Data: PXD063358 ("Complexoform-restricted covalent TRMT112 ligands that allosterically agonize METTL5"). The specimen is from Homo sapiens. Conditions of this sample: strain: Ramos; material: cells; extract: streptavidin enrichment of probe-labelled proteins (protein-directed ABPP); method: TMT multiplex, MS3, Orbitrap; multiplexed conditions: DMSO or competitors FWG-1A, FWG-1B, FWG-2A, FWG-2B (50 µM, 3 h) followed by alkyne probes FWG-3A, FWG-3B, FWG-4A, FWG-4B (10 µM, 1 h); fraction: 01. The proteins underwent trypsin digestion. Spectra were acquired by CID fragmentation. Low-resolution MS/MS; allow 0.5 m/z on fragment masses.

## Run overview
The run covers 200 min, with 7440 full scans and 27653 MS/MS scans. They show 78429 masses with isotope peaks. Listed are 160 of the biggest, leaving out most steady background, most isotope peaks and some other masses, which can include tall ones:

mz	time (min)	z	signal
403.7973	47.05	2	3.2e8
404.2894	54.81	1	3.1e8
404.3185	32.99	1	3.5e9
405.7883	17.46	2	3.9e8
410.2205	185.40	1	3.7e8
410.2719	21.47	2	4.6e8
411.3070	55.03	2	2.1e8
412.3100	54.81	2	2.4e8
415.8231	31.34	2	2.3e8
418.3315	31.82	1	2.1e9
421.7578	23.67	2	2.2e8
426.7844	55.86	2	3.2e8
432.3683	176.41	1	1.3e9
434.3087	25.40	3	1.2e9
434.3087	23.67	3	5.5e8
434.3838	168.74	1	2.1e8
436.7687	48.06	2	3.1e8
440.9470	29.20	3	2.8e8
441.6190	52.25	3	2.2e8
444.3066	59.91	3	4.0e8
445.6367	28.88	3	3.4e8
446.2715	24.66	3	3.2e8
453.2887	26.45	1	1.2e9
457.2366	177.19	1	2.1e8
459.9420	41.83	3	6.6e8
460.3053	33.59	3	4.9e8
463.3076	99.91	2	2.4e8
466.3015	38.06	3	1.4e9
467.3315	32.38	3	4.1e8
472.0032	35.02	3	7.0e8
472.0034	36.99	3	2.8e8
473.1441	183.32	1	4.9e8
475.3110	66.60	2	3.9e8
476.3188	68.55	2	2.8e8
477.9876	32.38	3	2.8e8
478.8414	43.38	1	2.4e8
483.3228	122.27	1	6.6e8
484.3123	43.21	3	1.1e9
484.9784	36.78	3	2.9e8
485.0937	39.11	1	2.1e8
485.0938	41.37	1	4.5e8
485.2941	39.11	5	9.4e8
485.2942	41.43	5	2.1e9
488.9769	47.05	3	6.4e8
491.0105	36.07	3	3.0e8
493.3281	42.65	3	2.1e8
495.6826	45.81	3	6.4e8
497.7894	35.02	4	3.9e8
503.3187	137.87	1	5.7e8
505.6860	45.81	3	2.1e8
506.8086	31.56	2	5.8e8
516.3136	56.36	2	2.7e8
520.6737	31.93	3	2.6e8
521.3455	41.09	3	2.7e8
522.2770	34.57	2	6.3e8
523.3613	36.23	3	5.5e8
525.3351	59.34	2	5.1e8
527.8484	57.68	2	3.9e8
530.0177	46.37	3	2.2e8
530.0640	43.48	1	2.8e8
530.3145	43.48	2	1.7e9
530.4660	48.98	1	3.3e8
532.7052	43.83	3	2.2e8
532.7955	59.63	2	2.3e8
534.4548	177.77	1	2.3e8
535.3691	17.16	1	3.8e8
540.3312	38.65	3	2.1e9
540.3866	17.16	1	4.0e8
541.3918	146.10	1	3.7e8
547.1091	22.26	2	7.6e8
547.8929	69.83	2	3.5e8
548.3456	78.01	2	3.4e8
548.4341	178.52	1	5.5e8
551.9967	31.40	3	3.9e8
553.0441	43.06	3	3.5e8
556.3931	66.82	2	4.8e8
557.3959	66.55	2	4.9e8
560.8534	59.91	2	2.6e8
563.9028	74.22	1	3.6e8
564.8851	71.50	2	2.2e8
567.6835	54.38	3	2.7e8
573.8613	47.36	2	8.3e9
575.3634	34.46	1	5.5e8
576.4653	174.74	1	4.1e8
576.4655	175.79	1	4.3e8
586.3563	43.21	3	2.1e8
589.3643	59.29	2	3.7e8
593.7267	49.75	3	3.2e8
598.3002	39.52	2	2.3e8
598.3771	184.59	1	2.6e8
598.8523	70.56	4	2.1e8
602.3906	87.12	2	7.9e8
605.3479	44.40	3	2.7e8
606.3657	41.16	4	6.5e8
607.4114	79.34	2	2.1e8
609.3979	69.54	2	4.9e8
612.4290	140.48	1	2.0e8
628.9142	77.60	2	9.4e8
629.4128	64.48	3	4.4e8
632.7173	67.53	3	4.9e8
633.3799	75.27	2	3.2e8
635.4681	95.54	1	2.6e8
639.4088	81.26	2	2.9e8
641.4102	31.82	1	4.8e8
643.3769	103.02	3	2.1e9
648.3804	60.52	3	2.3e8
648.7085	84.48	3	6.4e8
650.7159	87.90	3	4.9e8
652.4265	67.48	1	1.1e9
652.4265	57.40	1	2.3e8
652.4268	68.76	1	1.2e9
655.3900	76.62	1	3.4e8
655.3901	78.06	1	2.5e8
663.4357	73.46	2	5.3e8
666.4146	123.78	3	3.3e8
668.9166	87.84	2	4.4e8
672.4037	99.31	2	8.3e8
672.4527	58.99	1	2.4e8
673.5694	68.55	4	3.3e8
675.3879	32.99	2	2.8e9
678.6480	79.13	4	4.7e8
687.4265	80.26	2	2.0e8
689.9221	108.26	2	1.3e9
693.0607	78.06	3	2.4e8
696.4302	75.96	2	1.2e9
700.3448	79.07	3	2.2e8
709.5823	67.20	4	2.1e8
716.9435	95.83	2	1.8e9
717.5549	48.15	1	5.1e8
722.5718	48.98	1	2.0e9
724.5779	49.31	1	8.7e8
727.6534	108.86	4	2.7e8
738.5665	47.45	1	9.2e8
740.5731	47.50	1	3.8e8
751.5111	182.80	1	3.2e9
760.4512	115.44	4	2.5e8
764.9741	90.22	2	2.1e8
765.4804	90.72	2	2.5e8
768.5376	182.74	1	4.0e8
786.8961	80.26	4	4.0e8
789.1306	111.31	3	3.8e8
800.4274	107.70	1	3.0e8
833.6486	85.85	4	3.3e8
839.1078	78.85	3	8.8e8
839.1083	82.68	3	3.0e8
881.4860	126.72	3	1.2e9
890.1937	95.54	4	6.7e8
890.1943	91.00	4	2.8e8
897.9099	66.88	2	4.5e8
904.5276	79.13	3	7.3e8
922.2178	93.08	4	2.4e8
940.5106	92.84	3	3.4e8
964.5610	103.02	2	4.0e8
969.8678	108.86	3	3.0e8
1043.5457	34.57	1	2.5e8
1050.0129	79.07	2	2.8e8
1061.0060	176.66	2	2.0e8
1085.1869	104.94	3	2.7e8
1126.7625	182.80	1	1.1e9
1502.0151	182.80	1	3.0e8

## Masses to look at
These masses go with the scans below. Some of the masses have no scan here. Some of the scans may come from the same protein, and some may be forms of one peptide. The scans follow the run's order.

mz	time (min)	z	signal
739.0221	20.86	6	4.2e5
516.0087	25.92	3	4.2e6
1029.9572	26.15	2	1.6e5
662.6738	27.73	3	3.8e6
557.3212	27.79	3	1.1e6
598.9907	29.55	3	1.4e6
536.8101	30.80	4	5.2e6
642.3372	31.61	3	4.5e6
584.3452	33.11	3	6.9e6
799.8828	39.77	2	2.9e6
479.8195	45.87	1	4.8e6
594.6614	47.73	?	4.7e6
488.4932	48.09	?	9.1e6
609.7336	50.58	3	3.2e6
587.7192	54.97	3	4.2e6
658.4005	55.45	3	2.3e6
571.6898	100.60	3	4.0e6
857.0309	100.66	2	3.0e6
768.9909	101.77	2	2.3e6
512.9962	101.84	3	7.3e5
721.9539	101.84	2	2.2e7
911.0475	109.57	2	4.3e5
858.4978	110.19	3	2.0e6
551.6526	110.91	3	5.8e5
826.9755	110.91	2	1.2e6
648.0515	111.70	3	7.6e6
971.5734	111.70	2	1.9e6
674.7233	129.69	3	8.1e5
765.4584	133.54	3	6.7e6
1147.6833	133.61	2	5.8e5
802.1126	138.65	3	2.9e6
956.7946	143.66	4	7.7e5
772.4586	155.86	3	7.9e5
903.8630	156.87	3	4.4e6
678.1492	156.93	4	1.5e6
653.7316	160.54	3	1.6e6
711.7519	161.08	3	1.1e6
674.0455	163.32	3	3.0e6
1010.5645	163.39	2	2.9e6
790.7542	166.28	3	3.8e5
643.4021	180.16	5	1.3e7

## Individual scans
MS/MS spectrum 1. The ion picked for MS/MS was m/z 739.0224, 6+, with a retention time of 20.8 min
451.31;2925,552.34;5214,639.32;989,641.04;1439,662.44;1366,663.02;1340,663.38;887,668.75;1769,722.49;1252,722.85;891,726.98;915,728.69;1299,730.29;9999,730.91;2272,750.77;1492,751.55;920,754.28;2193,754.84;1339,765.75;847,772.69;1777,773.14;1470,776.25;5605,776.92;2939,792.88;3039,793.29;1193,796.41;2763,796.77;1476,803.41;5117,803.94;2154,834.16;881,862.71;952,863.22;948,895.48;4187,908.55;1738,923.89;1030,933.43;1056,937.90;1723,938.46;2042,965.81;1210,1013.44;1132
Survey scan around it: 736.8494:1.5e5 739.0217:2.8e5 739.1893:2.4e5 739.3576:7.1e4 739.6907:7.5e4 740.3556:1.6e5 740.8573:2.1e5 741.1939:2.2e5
Sequence: no peptide assigned

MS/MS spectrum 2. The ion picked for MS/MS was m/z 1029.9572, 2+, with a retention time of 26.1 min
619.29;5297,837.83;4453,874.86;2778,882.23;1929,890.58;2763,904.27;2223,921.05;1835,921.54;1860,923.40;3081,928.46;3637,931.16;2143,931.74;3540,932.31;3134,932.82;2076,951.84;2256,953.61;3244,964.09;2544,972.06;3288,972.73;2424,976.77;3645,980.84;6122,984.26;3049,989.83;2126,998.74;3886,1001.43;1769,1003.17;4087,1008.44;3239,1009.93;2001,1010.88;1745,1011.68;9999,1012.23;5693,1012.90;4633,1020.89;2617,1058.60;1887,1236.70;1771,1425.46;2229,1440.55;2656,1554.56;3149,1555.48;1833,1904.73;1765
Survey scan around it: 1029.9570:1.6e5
Sequence: (tmtpro)-TVEC(cam)EEGSEDDESLR
Certainty: probable
Explained peaks: {"619.29": "y5+", "923.40": "b5+", "1020.89": "precursor-H2O++", "1425.46": "y12+", "1440.55": "b10+", "1554.56": "y13+"}

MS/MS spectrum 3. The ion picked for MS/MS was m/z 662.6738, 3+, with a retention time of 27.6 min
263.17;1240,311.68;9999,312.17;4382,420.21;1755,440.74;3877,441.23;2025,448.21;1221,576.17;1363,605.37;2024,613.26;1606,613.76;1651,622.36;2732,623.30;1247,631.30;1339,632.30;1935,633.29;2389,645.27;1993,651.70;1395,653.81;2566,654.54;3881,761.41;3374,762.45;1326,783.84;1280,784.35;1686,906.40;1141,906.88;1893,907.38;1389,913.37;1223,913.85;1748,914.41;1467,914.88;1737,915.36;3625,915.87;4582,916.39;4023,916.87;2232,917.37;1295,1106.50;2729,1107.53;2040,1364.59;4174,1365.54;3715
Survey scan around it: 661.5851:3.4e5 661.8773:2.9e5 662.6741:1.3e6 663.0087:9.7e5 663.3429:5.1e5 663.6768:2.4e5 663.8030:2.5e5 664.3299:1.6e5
Sequence: (tmtpro)-DVLETEDEEPPPRR
Certainty: secure
Explained peaks: {"263.17": "y4++", "311.68": "y5++", "420.21": "b1+", "440.74": "y7++", "605.37": "y5-NH3+", "613.76": "y10++", "622.36": "y5+", "623.30": "y5+ isotope", "632.30": "b3+", "761.41": "b4+", "762.45": "b4+ isotope", "784.35": "y13++", "906.88": "b13++", "1106.50": "b7+", "1107.53": "b7+ isotope", "1364.59": "b9+", "1365.54": "b9+ isotope"}

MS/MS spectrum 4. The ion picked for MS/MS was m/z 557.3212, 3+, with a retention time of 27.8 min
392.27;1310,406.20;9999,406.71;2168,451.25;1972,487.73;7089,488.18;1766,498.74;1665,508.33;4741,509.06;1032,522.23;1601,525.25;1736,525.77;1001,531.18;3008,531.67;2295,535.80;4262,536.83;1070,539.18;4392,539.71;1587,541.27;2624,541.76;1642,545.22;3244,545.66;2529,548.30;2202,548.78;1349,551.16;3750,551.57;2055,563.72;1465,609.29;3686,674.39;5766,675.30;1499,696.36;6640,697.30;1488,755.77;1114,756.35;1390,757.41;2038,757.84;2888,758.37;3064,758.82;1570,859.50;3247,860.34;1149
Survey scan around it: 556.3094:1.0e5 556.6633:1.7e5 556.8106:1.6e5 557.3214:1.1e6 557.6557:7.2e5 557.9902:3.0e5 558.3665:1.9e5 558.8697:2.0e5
Sequence: (tmtpro)-LNAAHYSTGK(tmtpro)
Certainty: secure
Explained peaks: {"406.20": "b5++", "451.25": "y1+", "487.73": "b6++", "498.74": "y6++", "508.33": "y2+", "522.23": "b7-H2O++", "531.18": "b7++", "551.57": "precursor-H2O+++", "609.29": "y3+", "674.39": "b4+", "675.30": "b4+ isotope", "696.36": "y4+", "697.30": "y4+ isotope", "859.50": "y5+", "860.34": "y5+ isotope"}

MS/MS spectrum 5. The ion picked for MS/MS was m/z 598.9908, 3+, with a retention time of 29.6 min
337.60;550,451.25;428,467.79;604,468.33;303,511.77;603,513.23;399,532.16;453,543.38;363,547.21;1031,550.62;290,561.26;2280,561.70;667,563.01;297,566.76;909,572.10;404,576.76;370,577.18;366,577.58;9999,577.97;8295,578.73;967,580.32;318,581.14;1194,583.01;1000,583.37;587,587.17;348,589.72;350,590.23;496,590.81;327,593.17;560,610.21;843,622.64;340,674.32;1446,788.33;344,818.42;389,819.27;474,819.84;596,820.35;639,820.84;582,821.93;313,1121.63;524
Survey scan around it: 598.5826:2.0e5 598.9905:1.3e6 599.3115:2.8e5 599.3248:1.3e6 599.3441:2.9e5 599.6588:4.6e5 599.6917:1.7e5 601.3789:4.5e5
Sequence: (tmtpro)-RGGVSGFGVPPASM(ox)R
Certainty: probable
Explained peaks: {"511.77": "b8++", "547.21": "a3+", "561.26": "y11++ or b9++", "577.58": "y5+", "593.17": "precursor-H2O+++", "610.21": "b10++", "674.32": "y6+", "818.42": "b6+"}

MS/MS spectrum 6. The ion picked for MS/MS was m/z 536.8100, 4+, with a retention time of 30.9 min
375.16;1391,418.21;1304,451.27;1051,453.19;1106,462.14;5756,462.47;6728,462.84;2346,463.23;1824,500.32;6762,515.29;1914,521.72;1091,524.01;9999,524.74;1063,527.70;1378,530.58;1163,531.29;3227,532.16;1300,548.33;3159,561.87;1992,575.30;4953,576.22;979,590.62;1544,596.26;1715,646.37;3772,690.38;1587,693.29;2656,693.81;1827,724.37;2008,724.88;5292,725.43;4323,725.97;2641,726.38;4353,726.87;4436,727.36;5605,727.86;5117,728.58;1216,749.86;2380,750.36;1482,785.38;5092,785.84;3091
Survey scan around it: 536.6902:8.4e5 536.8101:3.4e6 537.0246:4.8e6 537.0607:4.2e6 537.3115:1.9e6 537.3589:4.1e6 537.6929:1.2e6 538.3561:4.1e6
Sequence: (tmtpro)-RRPLNNNSEIALSLSR
Certainty: probable
Explained peaks: {"375.16": "y3+", "462.14": "y4+", "575.30": "y5+", "576.22": "y5+ isotope", "646.37": "y6+", "693.29": "b9++", "749.86": "b10++", "785.38": "b11++"}

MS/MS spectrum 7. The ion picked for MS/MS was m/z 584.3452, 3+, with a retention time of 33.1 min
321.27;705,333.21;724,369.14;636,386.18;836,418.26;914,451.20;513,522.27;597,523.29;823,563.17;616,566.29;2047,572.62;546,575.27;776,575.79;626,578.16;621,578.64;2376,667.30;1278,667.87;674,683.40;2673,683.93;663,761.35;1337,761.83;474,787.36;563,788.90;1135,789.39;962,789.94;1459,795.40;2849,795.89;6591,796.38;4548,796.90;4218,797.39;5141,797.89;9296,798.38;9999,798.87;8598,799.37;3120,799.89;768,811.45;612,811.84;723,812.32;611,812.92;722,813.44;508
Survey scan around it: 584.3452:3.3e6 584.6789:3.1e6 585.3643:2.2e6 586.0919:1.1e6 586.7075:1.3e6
Sequence: (tmtpro)-LAC(cam)GLNK(tmtpro)PNR
Certainty: probable
Explained peaks: {"369.14": "y3-NH3+", "386.18": "y3+", "418.26": "b1+", "523.29": "y6++", "578.64": "precursor-H2O+++", "667.30": "y9++", "683.40": "b7++", "788.90": "b9++"}

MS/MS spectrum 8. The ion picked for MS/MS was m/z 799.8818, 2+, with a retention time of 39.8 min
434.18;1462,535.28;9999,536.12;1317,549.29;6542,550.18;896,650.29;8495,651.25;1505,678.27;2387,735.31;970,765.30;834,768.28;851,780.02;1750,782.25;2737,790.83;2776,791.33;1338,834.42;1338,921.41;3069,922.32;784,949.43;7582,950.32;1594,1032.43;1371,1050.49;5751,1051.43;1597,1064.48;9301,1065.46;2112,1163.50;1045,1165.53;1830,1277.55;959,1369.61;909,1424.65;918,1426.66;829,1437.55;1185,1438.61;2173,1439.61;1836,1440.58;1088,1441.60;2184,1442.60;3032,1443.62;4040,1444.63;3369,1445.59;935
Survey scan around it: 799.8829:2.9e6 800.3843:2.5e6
Sequence: (tmtpro)-EDEGVDDVNFR
Certainty: secure
Explained peaks: {"434.18": "b1+", "535.28": "y4+", "536.12": "y4+ isotope", "549.29": "b2+", "550.18": "b2+ isotope", "650.29": "y5+", "651.25": "y5+ isotope", "678.27": "b3+", "735.31": "b4+", "765.30": "y6+", "790.83": "precursor-H2O++", "834.42": "b5+", "921.41": "y8+", "922.32": "y8+ isotope", "949.43": "b6+", "950.32": "b6+ isotope", "1032.43": "y9-H2O+", "1050.49": "y9+", "1051.43": "y9+ isotope", "1064.48": "b7+", "1065.46": "b7+ isotope", "1163.50": "b8+", "1165.53": "y10+", "1277.55": "b9+", "1424.65": "b10+"}

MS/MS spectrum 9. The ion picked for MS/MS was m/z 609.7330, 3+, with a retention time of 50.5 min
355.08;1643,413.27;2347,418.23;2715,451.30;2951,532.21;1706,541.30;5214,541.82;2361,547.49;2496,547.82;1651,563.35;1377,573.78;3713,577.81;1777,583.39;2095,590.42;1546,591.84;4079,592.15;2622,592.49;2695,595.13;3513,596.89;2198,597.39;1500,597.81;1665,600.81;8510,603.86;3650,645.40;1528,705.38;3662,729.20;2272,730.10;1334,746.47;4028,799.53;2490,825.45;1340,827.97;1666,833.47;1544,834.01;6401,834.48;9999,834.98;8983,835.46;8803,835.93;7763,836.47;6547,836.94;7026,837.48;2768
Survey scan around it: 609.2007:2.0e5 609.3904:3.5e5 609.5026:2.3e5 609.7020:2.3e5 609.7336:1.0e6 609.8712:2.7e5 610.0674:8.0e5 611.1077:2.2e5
Sequence: (tmtpro)-LNITPTK(tmtpro)K(tmtpro)
Certainty: probable
Explained peaks: {"413.27": "b5-H2O++", "418.23": "b1+", "451.30": "y1+", "532.21": "b2+", "541.30": "y4++", "591.84": "y5++", "603.86": "precursor-H2O+++", "645.40": "b3+", "705.38": "y7++", "746.47": "b4+", "825.45": "b5-H2O+"}

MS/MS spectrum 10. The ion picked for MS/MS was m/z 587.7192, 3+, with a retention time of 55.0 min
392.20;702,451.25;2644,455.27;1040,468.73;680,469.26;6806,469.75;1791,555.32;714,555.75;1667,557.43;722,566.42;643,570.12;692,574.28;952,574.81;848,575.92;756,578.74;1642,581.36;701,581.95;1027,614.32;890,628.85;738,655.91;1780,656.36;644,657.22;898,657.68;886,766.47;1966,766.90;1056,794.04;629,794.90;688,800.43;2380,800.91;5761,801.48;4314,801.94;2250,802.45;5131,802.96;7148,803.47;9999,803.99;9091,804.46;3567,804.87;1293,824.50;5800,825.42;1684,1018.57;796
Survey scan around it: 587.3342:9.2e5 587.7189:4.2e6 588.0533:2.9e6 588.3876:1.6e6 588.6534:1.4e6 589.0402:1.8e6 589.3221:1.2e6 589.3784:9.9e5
Sequence: (tmtpro)-SLK(tmtpro)PLYK(tmtpro)
Certainty: secure
Explained peaks: {"392.20": "b1+", "451.25": "y1+", "469.26": "b3++", "574.28": "b5++", "581.95": "precursor-H2O+++", "614.32": "y2+", "628.85": "y5++", "655.91": "b6++", "824.50": "y4+", "825.42": "y4+ isotope"}

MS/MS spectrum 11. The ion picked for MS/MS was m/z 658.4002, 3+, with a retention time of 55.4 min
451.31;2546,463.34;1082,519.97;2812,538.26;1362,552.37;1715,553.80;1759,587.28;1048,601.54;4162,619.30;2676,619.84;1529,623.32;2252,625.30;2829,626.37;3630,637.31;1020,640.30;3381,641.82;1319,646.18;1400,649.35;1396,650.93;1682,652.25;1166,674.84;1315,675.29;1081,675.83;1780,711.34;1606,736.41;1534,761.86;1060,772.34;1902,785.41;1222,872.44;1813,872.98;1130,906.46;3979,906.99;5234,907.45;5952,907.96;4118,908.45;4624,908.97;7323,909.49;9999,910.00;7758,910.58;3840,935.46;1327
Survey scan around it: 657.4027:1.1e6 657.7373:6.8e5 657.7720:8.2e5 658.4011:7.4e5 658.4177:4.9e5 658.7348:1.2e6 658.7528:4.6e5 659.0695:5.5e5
Sequence: (tmtpro)-K(tmtpro)TSLYFSSK(tmtpro)
Certainty: secure
Explained peaks: {"451.31": "y1+", "463.34": "b3++", "519.97": "b4++", "538.26": "y2+", "601.54": "b5++", "619.30": "y8++", "625.30": "y3+", "674.84": "b6++", "761.86": "b8++", "772.34": "y4+", "935.46": "y5+"}

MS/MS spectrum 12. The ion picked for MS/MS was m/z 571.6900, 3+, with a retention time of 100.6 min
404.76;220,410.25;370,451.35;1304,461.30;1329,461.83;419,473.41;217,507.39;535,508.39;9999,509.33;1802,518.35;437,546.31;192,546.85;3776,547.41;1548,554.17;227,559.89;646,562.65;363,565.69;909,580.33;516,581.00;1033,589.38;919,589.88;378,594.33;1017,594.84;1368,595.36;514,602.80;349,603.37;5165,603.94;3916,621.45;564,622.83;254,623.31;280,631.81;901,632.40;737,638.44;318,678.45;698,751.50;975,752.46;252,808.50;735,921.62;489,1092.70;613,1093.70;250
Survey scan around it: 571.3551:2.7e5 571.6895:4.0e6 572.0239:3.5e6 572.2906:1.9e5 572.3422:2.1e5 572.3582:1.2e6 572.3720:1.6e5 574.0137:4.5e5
Sequence: (tmtpro)-YGLIGLNGIGK(tmtpro)
Certainty: secure
Explained peaks: {"404.76": "b5++", "451.35": "y1+", "461.30": "b6++", "507.39": "b2-H2O+", "508.39": "y2+", "509.33": "y2+ isotope", "518.35": "b7++", "546.85": "b8++", "565.69": "precursor-H2O+++", "594.84": "y9++ or b9-H2O++", "603.37": "b9++", "621.45": "y3+", "631.81": "b10++", "638.44": "b3+", "678.45": "y4+", "751.50": "b4+", "752.46": "b4+ isotope", "808.50": "b5+", "921.62": "b6+", "1092.70": "b8+", "1093.70": "b8+ isotope"}

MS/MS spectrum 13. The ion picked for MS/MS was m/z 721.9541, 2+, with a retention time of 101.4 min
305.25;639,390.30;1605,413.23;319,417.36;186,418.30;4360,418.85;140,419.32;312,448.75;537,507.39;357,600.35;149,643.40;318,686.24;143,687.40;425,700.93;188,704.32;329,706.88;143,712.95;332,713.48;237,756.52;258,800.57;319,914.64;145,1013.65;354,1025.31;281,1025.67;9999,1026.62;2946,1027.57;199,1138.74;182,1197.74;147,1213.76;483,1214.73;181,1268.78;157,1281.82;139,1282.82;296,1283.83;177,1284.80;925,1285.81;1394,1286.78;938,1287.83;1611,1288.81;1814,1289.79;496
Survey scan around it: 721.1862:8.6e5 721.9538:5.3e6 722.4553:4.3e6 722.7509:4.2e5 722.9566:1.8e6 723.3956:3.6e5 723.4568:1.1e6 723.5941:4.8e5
Sequence: (tmtpro)-LPQISAVLAAR
Certainty: secure
Explained peaks: {"390.30": "a1+", "413.23": "y4-NH3+", "418.30": "b1+", "643.40": "b3+", "687.40": "y7+", "712.95": "precursor-H2O++", "756.52": "b4+", "800.57": "y8+", "914.64": "b6+", "1013.65": "b7+", "1025.67": "y10+", "1026.62": "y10+ isotope", "1197.74": "b9+", "1268.78": "b10+"}

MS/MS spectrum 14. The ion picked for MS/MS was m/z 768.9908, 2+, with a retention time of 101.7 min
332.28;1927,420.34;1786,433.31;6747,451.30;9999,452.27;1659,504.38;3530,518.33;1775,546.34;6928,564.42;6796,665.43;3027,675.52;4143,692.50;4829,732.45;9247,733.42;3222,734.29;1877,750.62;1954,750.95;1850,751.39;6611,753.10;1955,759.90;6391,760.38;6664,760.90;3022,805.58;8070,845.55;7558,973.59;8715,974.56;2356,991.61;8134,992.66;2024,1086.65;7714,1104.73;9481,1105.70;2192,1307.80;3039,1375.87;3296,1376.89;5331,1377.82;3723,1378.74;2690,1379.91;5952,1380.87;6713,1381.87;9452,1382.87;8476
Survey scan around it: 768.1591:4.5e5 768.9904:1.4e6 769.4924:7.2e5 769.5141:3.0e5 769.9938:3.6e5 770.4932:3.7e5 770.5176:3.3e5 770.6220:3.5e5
Sequence: (tmtpro)-QLWLQLK(tmtpro)
Certainty: secure
Explained peaks: {"433.31": "b1+", "451.30": "y1+", "452.27": "y1+ isotope", "518.33": "a2+", "546.34": "b2+", "564.42": "y2+", "692.50": "y3+", "732.45": "b3+", "733.42": "b3+ isotope", "760.38": "precursor-H2O++", "805.58": "y4+", "845.55": "b4+", "973.59": "b5+", "974.56": "b5+ isotope", "991.61": "y5+", "992.66": "y5+ isotope", "1086.65": "b6+", "1104.73": "y6+", "1105.70": "y6+ isotope"}

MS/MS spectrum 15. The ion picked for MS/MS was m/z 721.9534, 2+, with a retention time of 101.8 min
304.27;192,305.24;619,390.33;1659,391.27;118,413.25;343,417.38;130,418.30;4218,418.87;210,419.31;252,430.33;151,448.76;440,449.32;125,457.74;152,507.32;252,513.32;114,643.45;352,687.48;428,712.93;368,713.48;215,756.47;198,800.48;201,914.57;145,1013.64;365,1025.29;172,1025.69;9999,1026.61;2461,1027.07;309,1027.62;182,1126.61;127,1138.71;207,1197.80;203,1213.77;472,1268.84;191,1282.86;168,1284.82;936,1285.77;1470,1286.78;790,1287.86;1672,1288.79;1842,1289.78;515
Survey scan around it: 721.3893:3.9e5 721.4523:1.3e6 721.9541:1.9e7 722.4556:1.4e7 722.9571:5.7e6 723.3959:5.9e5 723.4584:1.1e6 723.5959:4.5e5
The same precursor as scan 13 and at about the same time. The peaks in common include that scan's b3+, b6+, b7+, b9+, b10+, y7+, y8+ and y10+.
Sequence: (tmtpro)-LPQISAVLAAR
Certainty: secure
Explained peaks: {"390.33": "a1+", "413.25": "y4-NH3+", "418.30": "b1+", "430.33": "y4+", "643.45": "b3+", "687.48": "y7+", "712.93": "precursor-H2O++", "800.48": "y8+", "914.57": "b6+", "1013.64": "b7+", "1025.69": "y10+", "1026.61": "y10+ isotope", "1197.80": "b9+", "1268.84": "b10+"}

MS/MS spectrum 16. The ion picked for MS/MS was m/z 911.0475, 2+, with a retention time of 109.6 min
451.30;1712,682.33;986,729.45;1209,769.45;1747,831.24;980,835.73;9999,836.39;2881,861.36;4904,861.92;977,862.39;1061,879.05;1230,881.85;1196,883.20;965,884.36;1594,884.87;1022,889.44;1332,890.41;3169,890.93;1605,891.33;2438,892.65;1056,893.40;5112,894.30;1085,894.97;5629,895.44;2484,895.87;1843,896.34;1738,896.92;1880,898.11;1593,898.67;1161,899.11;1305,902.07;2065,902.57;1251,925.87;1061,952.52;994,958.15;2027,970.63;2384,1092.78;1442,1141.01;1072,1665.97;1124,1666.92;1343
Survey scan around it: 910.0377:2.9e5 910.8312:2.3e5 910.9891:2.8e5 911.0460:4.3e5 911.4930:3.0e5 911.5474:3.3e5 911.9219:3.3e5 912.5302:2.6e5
Sequence: (tmtpro)-GPNGVWTLLQK(tmtpro)
Certainty: probable
Explained peaks: {"451.30": "y1+", "729.45": "b5+", "902.07": "precursor-H2O++", "1092.78": "y6+"}

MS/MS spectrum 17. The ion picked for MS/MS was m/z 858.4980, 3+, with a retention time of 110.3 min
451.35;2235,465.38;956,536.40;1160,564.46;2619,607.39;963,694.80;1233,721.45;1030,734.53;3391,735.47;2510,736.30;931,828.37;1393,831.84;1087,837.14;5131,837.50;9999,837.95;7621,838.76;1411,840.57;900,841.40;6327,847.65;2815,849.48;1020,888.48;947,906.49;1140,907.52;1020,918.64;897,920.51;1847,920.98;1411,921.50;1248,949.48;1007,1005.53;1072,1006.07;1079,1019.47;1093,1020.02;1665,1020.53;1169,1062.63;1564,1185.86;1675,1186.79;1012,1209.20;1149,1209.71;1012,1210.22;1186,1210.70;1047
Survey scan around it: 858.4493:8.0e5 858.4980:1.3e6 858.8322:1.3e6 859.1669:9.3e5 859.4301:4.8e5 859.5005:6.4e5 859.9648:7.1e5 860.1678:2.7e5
Sequence: (tmtpro)-ALSC(cam)LGPTHM(ox)GPLALGILK(tmtpro)
Certainty: secure
Explained peaks: {"451.35": "y1+", "564.46": "y2+", "694.80": "b10++", "734.53": "y4+", "828.37": "b13++", "847.65": "y5+", "849.48": "b5+", "888.48": "b6-H2O+", "906.49": "b6+", "918.64": "y6+", "920.51": "b15++", "1005.53": "b17++", "1185.86": "y9+", "1186.79": "y9+ isotope"}

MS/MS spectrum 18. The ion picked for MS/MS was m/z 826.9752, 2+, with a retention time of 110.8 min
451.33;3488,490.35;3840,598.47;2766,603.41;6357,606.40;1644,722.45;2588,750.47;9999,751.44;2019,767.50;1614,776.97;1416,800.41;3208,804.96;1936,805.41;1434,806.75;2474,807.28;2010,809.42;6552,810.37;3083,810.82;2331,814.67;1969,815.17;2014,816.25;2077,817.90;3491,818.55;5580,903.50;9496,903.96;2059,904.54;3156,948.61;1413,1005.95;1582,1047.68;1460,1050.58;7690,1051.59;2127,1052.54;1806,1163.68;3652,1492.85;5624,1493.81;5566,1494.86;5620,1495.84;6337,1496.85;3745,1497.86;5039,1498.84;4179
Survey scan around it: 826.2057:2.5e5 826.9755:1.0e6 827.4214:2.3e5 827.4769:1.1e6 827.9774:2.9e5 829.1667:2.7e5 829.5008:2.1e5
Sequence: (tmtpro)-GQIFPTVNGLFR
Certainty: secure
Explained peaks: {"490.35": "b2+", "603.41": "b3+", "606.40": "y5+", "722.45": "a4+", "750.47": "b4+", "751.44": "b4+ isotope", "817.90": "precursor-H2O++", "903.50": "y8+", "948.61": "b6+", "1047.68": "b7+", "1050.58": "y9+", "1051.59": "y9+ isotope", "1163.68": "y10+"}

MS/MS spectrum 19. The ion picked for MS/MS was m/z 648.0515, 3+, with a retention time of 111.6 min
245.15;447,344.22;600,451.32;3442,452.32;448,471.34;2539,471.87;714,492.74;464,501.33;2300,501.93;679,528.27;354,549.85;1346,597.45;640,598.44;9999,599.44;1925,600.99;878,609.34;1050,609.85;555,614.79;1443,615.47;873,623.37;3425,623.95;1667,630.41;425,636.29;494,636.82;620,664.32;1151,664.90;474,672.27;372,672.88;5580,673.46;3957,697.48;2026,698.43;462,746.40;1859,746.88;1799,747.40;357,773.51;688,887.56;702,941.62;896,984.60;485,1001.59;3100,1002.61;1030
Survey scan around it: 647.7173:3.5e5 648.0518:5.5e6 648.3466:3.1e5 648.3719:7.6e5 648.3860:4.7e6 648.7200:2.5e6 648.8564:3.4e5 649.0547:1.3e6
Sequence: (tmtpro)-QININNPFVFK(tmtpro)
Certainty: secure
Explained peaks: {"451.32": "y1+", "452.32": "y1+ isotope", "471.34": "y5++", "501.33": "b6++", "549.85": "b7++", "598.44": "y2+", "599.44": "y2+ isotope", "623.37": "b8++", "672.88": "b9++", "697.48": "y3+", "698.43": "y3+ isotope", "746.40": "b10++", "773.51": "b4+", "887.56": "b5+", "941.62": "y5+", "984.60": "b6-NH3+", "1001.59": "b6+", "1002.61": "b6+ isotope"}

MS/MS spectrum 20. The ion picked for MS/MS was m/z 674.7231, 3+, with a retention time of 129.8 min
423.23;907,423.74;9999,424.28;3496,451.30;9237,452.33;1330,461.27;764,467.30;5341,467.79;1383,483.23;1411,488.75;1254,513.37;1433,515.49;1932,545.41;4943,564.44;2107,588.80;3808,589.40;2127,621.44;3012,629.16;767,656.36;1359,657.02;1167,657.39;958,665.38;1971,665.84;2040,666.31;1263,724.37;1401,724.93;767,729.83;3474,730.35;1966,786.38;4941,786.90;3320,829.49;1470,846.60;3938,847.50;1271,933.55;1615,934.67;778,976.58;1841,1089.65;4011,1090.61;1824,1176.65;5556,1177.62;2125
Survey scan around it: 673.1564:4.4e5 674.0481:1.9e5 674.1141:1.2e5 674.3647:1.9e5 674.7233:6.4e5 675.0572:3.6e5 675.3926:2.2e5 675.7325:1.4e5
Sequence: (tmtpro)-FDVYFISPQGLK(tmtpro)
Certainty: secure
Explained peaks: {"423.74": "y5++", "424.28": "a1+", "451.30": "y1+", "467.30": "y6++", "488.75": "b5++", "545.41": "b6++", "564.44": "y2+", "588.80": "b7++", "621.44": "y3+", "729.83": "b10++", "786.90": "b11++", "829.49": "b4+", "846.60": "y5+", "847.50": "y5+ isotope", "933.55": "y6+", "934.67": "y6+ isotope", "976.58": "b5+", "1089.65": "b6+", "1090.61": "b6+ isotope", "1176.65": "b7+", "1177.62": "b7+ isotope"}

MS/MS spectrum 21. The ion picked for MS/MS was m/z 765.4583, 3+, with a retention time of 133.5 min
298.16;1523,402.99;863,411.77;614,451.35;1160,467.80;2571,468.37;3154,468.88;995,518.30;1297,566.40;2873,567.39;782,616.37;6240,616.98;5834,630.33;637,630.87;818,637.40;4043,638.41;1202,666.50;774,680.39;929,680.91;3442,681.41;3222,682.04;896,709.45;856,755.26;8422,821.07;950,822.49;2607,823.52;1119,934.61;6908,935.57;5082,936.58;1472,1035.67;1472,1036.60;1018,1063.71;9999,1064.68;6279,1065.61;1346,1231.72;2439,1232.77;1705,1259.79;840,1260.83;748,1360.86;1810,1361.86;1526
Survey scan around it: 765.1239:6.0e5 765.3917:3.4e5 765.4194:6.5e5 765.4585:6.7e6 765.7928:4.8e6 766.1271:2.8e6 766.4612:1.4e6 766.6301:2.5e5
Sequence: (tmtpro)-VFGTLLQPVTPSLADK(tmtpro)
Certainty: secure
Explained peaks: {"411.77": "b5++", "451.35": "y1+", "467.80": "y6++", "518.30": "y7++", "566.40": "y2+", "567.39": "y2+ isotope", "616.37": "y9++", "630.87": "b9++", "637.40": "y3+", "638.41": "y3+ isotope", "680.39": "y10++", "681.41": "b10++", "709.45": "b4+", "822.49": "b5+", "823.52": "b5+ isotope", "934.61": "y6+", "1035.67": "y7+", "1036.60": "y7+ isotope", "1063.71": "b7+", "1064.68": "b7+ isotope", "1231.72": "y9+", "1232.77": "y9+ isotope", "1259.79": "b9+", "1260.83": "b9+ isotope", "1360.86": "b10+", "1361.86": "b10+ isotope"}

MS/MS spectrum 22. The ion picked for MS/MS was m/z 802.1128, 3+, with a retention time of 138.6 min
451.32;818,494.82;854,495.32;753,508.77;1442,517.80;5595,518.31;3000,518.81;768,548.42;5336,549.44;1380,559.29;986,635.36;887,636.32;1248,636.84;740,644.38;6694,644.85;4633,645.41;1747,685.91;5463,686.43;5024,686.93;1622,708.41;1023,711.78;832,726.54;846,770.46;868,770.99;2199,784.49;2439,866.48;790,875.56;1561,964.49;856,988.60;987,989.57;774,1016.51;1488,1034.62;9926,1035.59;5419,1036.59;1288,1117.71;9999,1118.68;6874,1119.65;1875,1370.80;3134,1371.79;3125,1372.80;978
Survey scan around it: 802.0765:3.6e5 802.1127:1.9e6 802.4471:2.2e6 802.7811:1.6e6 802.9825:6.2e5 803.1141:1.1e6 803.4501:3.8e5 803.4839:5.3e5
Sequence: (tmtpro)-FFYLLEPGVPAGTC(cam)PK(tmtpro)
Certainty: secure
Explained peaks: {"451.32": "y1+", "494.82": "b5++", "517.80": "y7++", "548.42": "y2+", "549.44": "y2+ isotope", "635.36": "y10-H2O++", "636.32": "b8++", "644.38": "y10++", "685.91": "b9++", "708.41": "y3+", "866.48": "y5+", "875.56": "b4+", "988.60": "b5+", "989.57": "b5+ isotope", "1016.51": "y7-H2O+", "1034.62": "y7+", "1035.59": "y7+ isotope", "1117.71": "b6+", "1118.68": "b6+ isotope", "1370.80": "b9+", "1371.79": "b9+ isotope"}

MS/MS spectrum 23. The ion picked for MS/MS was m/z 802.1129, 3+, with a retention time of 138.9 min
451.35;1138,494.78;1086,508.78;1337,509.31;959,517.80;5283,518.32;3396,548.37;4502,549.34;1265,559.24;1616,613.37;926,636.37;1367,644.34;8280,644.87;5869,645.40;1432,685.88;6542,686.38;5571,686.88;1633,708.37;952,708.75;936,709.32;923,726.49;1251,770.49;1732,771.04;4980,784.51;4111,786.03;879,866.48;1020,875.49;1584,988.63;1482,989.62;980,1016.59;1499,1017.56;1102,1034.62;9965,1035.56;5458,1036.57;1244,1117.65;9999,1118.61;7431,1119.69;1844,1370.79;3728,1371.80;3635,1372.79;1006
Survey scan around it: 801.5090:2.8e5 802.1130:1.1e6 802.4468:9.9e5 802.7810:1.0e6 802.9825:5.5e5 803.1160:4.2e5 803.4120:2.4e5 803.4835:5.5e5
The same precursor as scan 22 and at about the same time. The peaks in common include scan 22's b9++, y1+, y2+, y3+, y5+, y7+, y7++ and y10++.
Sequence: (tmtpro)-FFYLLEPGVPAGTC(cam)PK(tmtpro)
Certainty: secure
Explained peaks: {"451.35": "y1+", "494.78": "b5++", "517.80": "y7++", "548.37": "y2+", "549.34": "y2+ isotope", "636.37": "b8++", "644.34": "y10++", "685.88": "b9++", "708.37": "y3+", "708.75": "y11++", "866.48": "y5+", "875.49": "b4+", "988.63": "b5+", "989.62": "b5+ isotope", "1016.59": "y7-H2O+", "1034.62": "y7+", "1035.56": "y7+ isotope", "1117.65": "b6+", "1118.61": "b6+ isotope", "1370.79": "b9+", "1371.80": "b9+ isotope"}

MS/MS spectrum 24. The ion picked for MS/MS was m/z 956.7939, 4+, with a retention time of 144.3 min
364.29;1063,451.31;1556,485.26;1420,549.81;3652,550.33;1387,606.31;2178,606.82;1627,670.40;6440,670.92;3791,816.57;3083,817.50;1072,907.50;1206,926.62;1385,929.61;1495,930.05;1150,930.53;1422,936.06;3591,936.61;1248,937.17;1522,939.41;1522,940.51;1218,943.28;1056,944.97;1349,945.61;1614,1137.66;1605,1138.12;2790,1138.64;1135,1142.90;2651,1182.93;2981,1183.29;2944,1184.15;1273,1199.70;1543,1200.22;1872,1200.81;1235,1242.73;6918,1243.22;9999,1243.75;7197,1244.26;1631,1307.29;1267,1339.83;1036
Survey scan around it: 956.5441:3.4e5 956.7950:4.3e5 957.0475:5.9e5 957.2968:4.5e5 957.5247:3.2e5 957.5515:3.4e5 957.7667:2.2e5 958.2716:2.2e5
Sequence: (tmtpro)-TLAHLEELQPLPQRPSPWPQASLLGATVTVLR as its M+1 isotope
Certainty: probable
Explained peaks: {"364.29": "b4++", "485.26": "b6++", "549.81": "b7++", "606.31": "b8++", "670.40": "b9++", "816.57": "y8+", "817.50": "y8+ isotope", "929.61": "y9+", "1138.12": "y21++", "1199.70": "b18++", "1242.73": "y23++", "1339.83": "b9+"}

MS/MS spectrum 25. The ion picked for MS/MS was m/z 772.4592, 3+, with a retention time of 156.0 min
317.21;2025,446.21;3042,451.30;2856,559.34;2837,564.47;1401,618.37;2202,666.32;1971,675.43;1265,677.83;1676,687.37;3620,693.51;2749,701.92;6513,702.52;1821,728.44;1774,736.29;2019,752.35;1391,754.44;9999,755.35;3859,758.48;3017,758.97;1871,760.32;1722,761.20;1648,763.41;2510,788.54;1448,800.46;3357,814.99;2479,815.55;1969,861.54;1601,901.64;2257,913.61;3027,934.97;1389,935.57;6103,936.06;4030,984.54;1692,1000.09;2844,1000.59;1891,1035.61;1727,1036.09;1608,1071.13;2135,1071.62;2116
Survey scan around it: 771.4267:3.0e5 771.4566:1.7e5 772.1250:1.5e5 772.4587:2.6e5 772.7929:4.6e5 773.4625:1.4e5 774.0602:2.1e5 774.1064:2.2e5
Sequence: (tmtpro)-TLVGLLTSNQALLQLEAAR
Certainty: secure
Explained peaks: {"317.21": "y3+", "446.21": "y4+", "559.34": "y5+", "618.37": "b3+", "666.32": "b10++", "675.43": "b4+", "687.37": "y6+", "701.92": "b11++", "758.48": "b12++", "788.54": "b5+", "800.46": "y7+", "814.99": "b13++", "901.64": "b6+", "913.61": "y8+", "935.57": "b15++", "984.54": "y9+", "1000.09": "b16++", "1035.61": "b17++", "1071.13": "b18++"}

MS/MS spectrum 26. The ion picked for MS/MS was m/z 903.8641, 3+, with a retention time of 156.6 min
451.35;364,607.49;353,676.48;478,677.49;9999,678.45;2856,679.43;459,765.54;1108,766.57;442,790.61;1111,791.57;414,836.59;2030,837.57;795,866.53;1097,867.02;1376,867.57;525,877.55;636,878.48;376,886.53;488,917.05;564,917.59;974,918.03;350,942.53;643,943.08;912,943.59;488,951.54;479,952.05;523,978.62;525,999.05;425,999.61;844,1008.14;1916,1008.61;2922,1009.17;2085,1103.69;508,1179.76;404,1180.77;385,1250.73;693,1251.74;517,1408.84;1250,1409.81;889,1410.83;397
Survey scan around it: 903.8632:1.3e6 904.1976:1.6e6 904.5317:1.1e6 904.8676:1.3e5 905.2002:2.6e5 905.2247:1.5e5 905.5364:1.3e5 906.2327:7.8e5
Sequence: (tmtpro)-VM(ox)TIAPGLFGTPLLTSLPEK(tmtpro)
Certainty: secure
Explained peaks: {"451.35": "y1+", "677.49": "y3+", "678.45": "y3+ isotope", "765.54": "b4+", "766.57": "b4+ isotope", "790.61": "y4+", "791.57": "y4+ isotope", "836.59": "b5+", "837.57": "b5+ isotope", "866.53": "b14++", "877.55": "y5+", "878.48": "y5+ isotope", "917.05": "b15++", "978.62": "y6+", "1008.14": "b17-H2O++", "1103.69": "b8+", "1250.73": "b9+", "1251.74": "b9+ isotope", "1408.84": "b11+", "1409.81": "b11+ isotope"}

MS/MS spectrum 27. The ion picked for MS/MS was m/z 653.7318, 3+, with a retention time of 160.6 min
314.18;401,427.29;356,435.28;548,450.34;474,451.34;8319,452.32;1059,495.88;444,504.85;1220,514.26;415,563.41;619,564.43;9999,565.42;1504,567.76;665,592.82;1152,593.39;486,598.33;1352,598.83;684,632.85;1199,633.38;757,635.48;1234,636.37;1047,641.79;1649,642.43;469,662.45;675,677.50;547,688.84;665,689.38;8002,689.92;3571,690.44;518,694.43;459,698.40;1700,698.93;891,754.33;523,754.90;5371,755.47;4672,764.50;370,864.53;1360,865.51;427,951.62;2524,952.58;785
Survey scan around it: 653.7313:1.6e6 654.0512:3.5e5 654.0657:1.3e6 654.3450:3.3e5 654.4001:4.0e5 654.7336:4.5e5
Sequence: (tmtpro)-EFLGLSPFSLIK(tmtpro)
Certainty: secure
Explained peaks: {"451.34": "y1+", "452.32": "y1+ isotope", "495.88": "y6-H2O++", "504.85": "y6++", "563.41": "b2-H2O+", "564.43": "y2+", "565.42": "y2+ isotope", "598.33": "b8++", "632.85": "b9-H2O++", "641.79": "b9++", "677.50": "y3+", "689.92": "y10++", "694.43": "b3+", "698.40": "b10++", "754.90": "b11++", "764.50": "y4+", "864.53": "b5+", "865.51": "b5+ isotope", "951.62": "b6+", "952.58": "b6+ isotope"}

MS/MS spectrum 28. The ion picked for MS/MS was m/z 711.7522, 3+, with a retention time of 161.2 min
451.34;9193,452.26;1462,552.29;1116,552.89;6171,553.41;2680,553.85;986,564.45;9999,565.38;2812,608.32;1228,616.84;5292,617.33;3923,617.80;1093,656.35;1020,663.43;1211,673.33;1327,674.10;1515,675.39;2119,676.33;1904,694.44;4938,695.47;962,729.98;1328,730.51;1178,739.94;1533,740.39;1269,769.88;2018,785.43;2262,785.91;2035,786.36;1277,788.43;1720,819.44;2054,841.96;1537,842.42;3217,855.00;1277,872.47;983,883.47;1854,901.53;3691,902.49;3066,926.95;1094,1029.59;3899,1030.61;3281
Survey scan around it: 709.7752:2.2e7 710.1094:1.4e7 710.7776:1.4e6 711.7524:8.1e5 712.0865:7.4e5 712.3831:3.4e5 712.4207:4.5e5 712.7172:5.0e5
Sequence: TQAFQVLLQPLAC(cam)VLK(tmtpro)
Certainty: probable
Explained peaks: {"451.34": "y1+", "452.26": "y1+ isotope", "552.89": "y7++", "564.45": "y2+", "565.38": "y2+ isotope", "616.84": "y8++", "656.35": "b12++", "663.43": "y3+", "673.33": "y9++", "675.39": "b6+", "729.98": "y10++", "785.43": "b14++", "788.43": "b7+", "842.42": "b15++", "901.53": "b8+", "1029.59": "b9+"}

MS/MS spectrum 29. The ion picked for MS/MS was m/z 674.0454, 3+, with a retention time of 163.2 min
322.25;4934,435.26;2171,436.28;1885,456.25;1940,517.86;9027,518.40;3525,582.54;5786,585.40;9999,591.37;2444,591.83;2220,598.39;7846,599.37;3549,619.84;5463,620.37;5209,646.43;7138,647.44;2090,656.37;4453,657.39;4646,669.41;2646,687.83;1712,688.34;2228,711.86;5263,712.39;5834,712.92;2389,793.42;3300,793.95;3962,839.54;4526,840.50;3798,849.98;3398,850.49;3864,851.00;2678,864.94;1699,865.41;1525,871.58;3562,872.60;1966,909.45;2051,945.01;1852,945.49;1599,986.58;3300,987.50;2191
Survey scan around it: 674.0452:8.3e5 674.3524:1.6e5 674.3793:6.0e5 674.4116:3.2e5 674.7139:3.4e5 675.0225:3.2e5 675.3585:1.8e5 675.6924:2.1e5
Sequence: (tmtpro)-VIEPQYFGLAYLFR
Certainty: secure
Explained peaks: {"322.25": "y2+", "435.26": "y3+", "582.54": "b7-H2O++", "591.37": "b7++", "598.39": "y4+", "599.37": "y4+ isotope", "619.84": "b8++", "646.43": "b3+", "647.44": "b3+ isotope", "669.41": "y5+", "688.34": "y11++", "712.39": "b10++", "793.42": "b11++", "839.54": "y7+", "849.98": "b12++", "871.58": "b5+", "872.60": "b5+ isotope", "986.58": "y8+", "987.50": "y8+ isotope"}

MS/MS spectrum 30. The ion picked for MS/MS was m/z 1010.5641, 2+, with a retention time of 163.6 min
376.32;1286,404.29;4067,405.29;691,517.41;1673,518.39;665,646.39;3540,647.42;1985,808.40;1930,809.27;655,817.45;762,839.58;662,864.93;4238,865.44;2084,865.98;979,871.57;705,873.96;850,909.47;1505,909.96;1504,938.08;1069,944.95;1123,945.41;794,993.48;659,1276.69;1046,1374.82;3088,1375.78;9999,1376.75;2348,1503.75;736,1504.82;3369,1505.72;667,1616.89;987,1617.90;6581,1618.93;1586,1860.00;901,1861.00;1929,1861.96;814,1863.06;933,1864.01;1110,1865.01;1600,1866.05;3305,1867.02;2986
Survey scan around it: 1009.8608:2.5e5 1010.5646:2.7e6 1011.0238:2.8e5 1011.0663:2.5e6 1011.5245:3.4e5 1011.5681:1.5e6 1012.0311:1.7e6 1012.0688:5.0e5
The same neutral mass as scan 29, at another charge and at about the same time. The peaks in common include that scan's b3+, b5+ and y7+.
Sequence: (tmtpro)-VIEPQYFGLAYLFR
Certainty: probable
Explained peaks: {"376.32": "a1+", "404.29": "b1+", "405.29": "b1+ isotope", "517.41": "b2+", "518.39": "b2+ isotope", "646.39": "b3+", "647.42": "b3+ isotope", "839.58": "y7+", "871.57": "b5+", "1374.82": "y11+", "1503.75": "y12+", "1616.89": "y13+"}

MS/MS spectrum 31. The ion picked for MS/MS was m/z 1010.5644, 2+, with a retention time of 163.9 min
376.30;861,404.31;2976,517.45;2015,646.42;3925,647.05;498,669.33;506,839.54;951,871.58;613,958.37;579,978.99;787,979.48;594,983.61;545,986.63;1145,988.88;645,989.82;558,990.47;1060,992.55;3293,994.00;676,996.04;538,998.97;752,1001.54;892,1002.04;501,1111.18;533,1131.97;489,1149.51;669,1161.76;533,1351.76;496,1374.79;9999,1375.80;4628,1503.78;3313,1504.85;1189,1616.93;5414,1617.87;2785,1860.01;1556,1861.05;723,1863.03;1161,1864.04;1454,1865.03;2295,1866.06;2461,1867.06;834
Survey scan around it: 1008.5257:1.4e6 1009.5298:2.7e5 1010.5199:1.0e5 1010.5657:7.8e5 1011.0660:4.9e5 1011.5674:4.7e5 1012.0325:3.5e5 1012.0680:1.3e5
The same neutral mass as scan 29, in a different charge state. Recurring here: scan 29's b3+, b5+, y5+, y7+ and y8+.
Sequence: (tmtpro)-VIEPQYFGLAYLFR
Certainty: secure
Explained peaks: {"376.30": "a1+", "404.31": "b1+", "517.45": "b2+", "646.42": "b3+", "669.33": "y5+", "839.54": "y7+", "871.58": "b5+", "986.63": "y8+", "1001.54": "precursor-H2O++", "1351.76": "b9+", "1374.79": "y11+", "1375.80": "y11+ isotope", "1503.78": "y12+", "1504.85": "y12+ isotope", "1616.93": "y13+", "1617.87": "y13+ isotope"}

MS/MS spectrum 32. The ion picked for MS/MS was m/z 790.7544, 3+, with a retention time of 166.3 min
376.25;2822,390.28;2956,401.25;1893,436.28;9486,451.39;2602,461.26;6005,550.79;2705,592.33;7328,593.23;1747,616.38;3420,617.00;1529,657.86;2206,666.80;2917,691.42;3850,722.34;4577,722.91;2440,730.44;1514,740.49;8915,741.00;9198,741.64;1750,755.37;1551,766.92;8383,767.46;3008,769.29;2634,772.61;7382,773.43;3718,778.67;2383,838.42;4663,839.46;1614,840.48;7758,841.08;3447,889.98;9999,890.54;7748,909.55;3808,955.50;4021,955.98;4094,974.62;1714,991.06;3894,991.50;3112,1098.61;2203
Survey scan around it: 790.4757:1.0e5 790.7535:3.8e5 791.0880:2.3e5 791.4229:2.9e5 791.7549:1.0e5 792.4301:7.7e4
Sequence: (tmtpro)-APGSLMISGLTEAFVMAQSR
Certainty: secure
Explained peaks: {"376.25": "b1+", "390.28": "y3+", "461.26": "y4+", "592.33": "y5+", "593.23": "y5+ isotope", "616.38": "b10++", "657.86": "b11-H2O++", "666.80": "b11++", "691.42": "y6+", "730.44": "b5+", "755.37": "y14++", "766.92": "b13++", "838.42": "y7+", "839.46": "y7+ isotope", "840.48": "b14++", "889.98": "b15++", "909.55": "y8+", "955.98": "b16++", "974.62": "b7+", "991.06": "b17++", "1098.61": "b19++"}

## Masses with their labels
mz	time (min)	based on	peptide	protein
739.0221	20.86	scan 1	unlabelled	-
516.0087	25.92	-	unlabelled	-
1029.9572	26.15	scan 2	(tmtpro)-TVEC(cam)EEGSEDDESLR	CPSF3
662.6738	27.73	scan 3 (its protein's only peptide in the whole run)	(tmtpro)-DVLETEDEEPPPRR	CIZ1 (rests on one peptide)
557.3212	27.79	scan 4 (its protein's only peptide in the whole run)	(tmtpro)-LNAAHYSTGK(tmtpro)	PPIL2 (rests on one peptide)
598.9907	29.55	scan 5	(tmtpro)-RGGVSGFGVPPASM(ox)R	DERL1
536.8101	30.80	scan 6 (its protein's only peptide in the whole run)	(tmtpro)-RRPLNNNSEIALSLSR	CHEK2 (rests on one peptide)
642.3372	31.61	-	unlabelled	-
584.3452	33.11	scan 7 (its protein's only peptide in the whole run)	(tmtpro)-LAC(cam)GLNK(tmtpro)PNR	POLH (rests on one peptide)
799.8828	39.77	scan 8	(tmtpro)-EDEGVDDVNFR	MBD4
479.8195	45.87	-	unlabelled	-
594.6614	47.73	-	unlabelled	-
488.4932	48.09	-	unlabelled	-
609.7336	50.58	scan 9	(tmtpro)-LNITPTK(tmtpro)K(tmtpro)	SUPT6H
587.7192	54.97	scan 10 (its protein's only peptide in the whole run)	(tmtpro)-SLK(tmtpro)PLYK(tmtpro)	PDE4DIP (or a close relative) (rests on one peptide)
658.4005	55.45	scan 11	(tmtpro)-K(tmtpro)TSLYFSSK(tmtpro)	MBD4
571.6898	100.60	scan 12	(tmtpro)-YGLIGLNGIGK(tmtpro)	ABCF2
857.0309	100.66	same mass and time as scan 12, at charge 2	(tmtpro)-YGLIGLNGIGK(tmtpro)	ABCF2
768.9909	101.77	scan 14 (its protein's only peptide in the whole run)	(tmtpro)-QLWLQLK(tmtpro)	CRACR2A (rests on one peptide)
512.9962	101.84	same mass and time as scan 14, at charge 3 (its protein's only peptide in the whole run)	(tmtpro)-QLWLQLK(tmtpro)	CRACR2A (rests on one peptide)
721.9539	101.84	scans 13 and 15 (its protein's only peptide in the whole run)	(tmtpro)-LPQISAVLAAR	SLC66A3 (rests on one peptide)
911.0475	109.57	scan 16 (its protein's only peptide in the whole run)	(tmtpro)-GPNGVWTLLQK(tmtpro)	SIRT7 (rests on one peptide)
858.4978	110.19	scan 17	(tmtpro)-ALSC(cam)LGPTHM(ox)GPLALGILK(tmtpro)	BRAT1
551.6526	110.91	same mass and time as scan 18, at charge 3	(tmtpro)-GQIFPTVNGLFR	SUPT6H
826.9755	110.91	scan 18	(tmtpro)-GQIFPTVNGLFR	SUPT6H
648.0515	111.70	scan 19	(tmtpro)-QININNPFVFK(tmtpro)	CPSF3
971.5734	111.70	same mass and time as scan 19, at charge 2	(tmtpro)-QININNPFVFK(tmtpro)	CPSF3
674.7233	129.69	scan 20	(tmtpro)-FDVYFISPQGLK(tmtpro)	MBD4
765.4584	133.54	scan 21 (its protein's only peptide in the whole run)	(tmtpro)-VFGTLLQPVTPSLADK(tmtpro)	MARS2 (rests on one peptide)
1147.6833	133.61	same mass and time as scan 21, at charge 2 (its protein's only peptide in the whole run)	(tmtpro)-VFGTLLQPVTPSLADK(tmtpro)	MARS2 (rests on one peptide)
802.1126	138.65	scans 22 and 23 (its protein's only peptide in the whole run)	(tmtpro)-FFYLLEPGVPAGTC(cam)PK(tmtpro)	ST14 (rests on one peptide)
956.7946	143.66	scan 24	(tmtpro)-TLAHLEELQPLPQRPSPWPQASLLGATVTVLR as its M+1 isotope	BRAT1
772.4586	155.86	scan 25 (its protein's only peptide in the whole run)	(tmtpro)-TLVGLLTSNQALLQLEAAR	TMCO6 (rests on one peptide)
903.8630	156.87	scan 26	(tmtpro)-VM(ox)TIAPGLFGTPLLTSLPEK(tmtpro)	HSD17B10
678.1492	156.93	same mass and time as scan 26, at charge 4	(tmtpro)-VM(ox)TIAPGLFGTPLLTSLPEK(tmtpro)	HSD17B10
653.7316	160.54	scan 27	(tmtpro)-EFLGLSPFSLIK(tmtpro)	HAUS6
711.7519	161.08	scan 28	TQAFQVLLQPLAC(cam)VLK(tmtpro)	BRAT1
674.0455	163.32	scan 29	(tmtpro)-VIEPQYFGLAYLFR	LRPPRC
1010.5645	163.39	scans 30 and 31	(tmtpro)-VIEPQYFGLAYLFR	LRPPRC
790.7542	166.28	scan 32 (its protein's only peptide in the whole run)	(tmtpro)-APGSLMISGLTEAFVMAQSR	KHNYN (rests on one peptide)
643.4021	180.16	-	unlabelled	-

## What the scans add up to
- Scans 2 and 19: 2 peptides of Cleavage and polyadenylation specificity factor subunit 3 (CPSF3, Q9UKF6). These scans cover residues 296-306 and 652-666 of its 684 residues.
- Scans 8, 11 and 20: 3 peptides of Methyl-CpG-binding domain protein 4 (MBD4, O95243). These scans cover residues 106-117, 216-226 and 413-421 of its 580 residues.
- Scans 9 and 18: 2 peptides of Transcription elongation factor SPT6 (SUPT6H, Q7KZ85). These scans cover residues 616-623 and 1498-1509 of its 1726 residues.
- Scans 17, 24 and 28: 3 peptides of Integrator complex assembly factor BRAT1 (BRAT1, Q6PJG6). These scans cover residues 286-304, 314-329 and 368-399 of its 821 residues.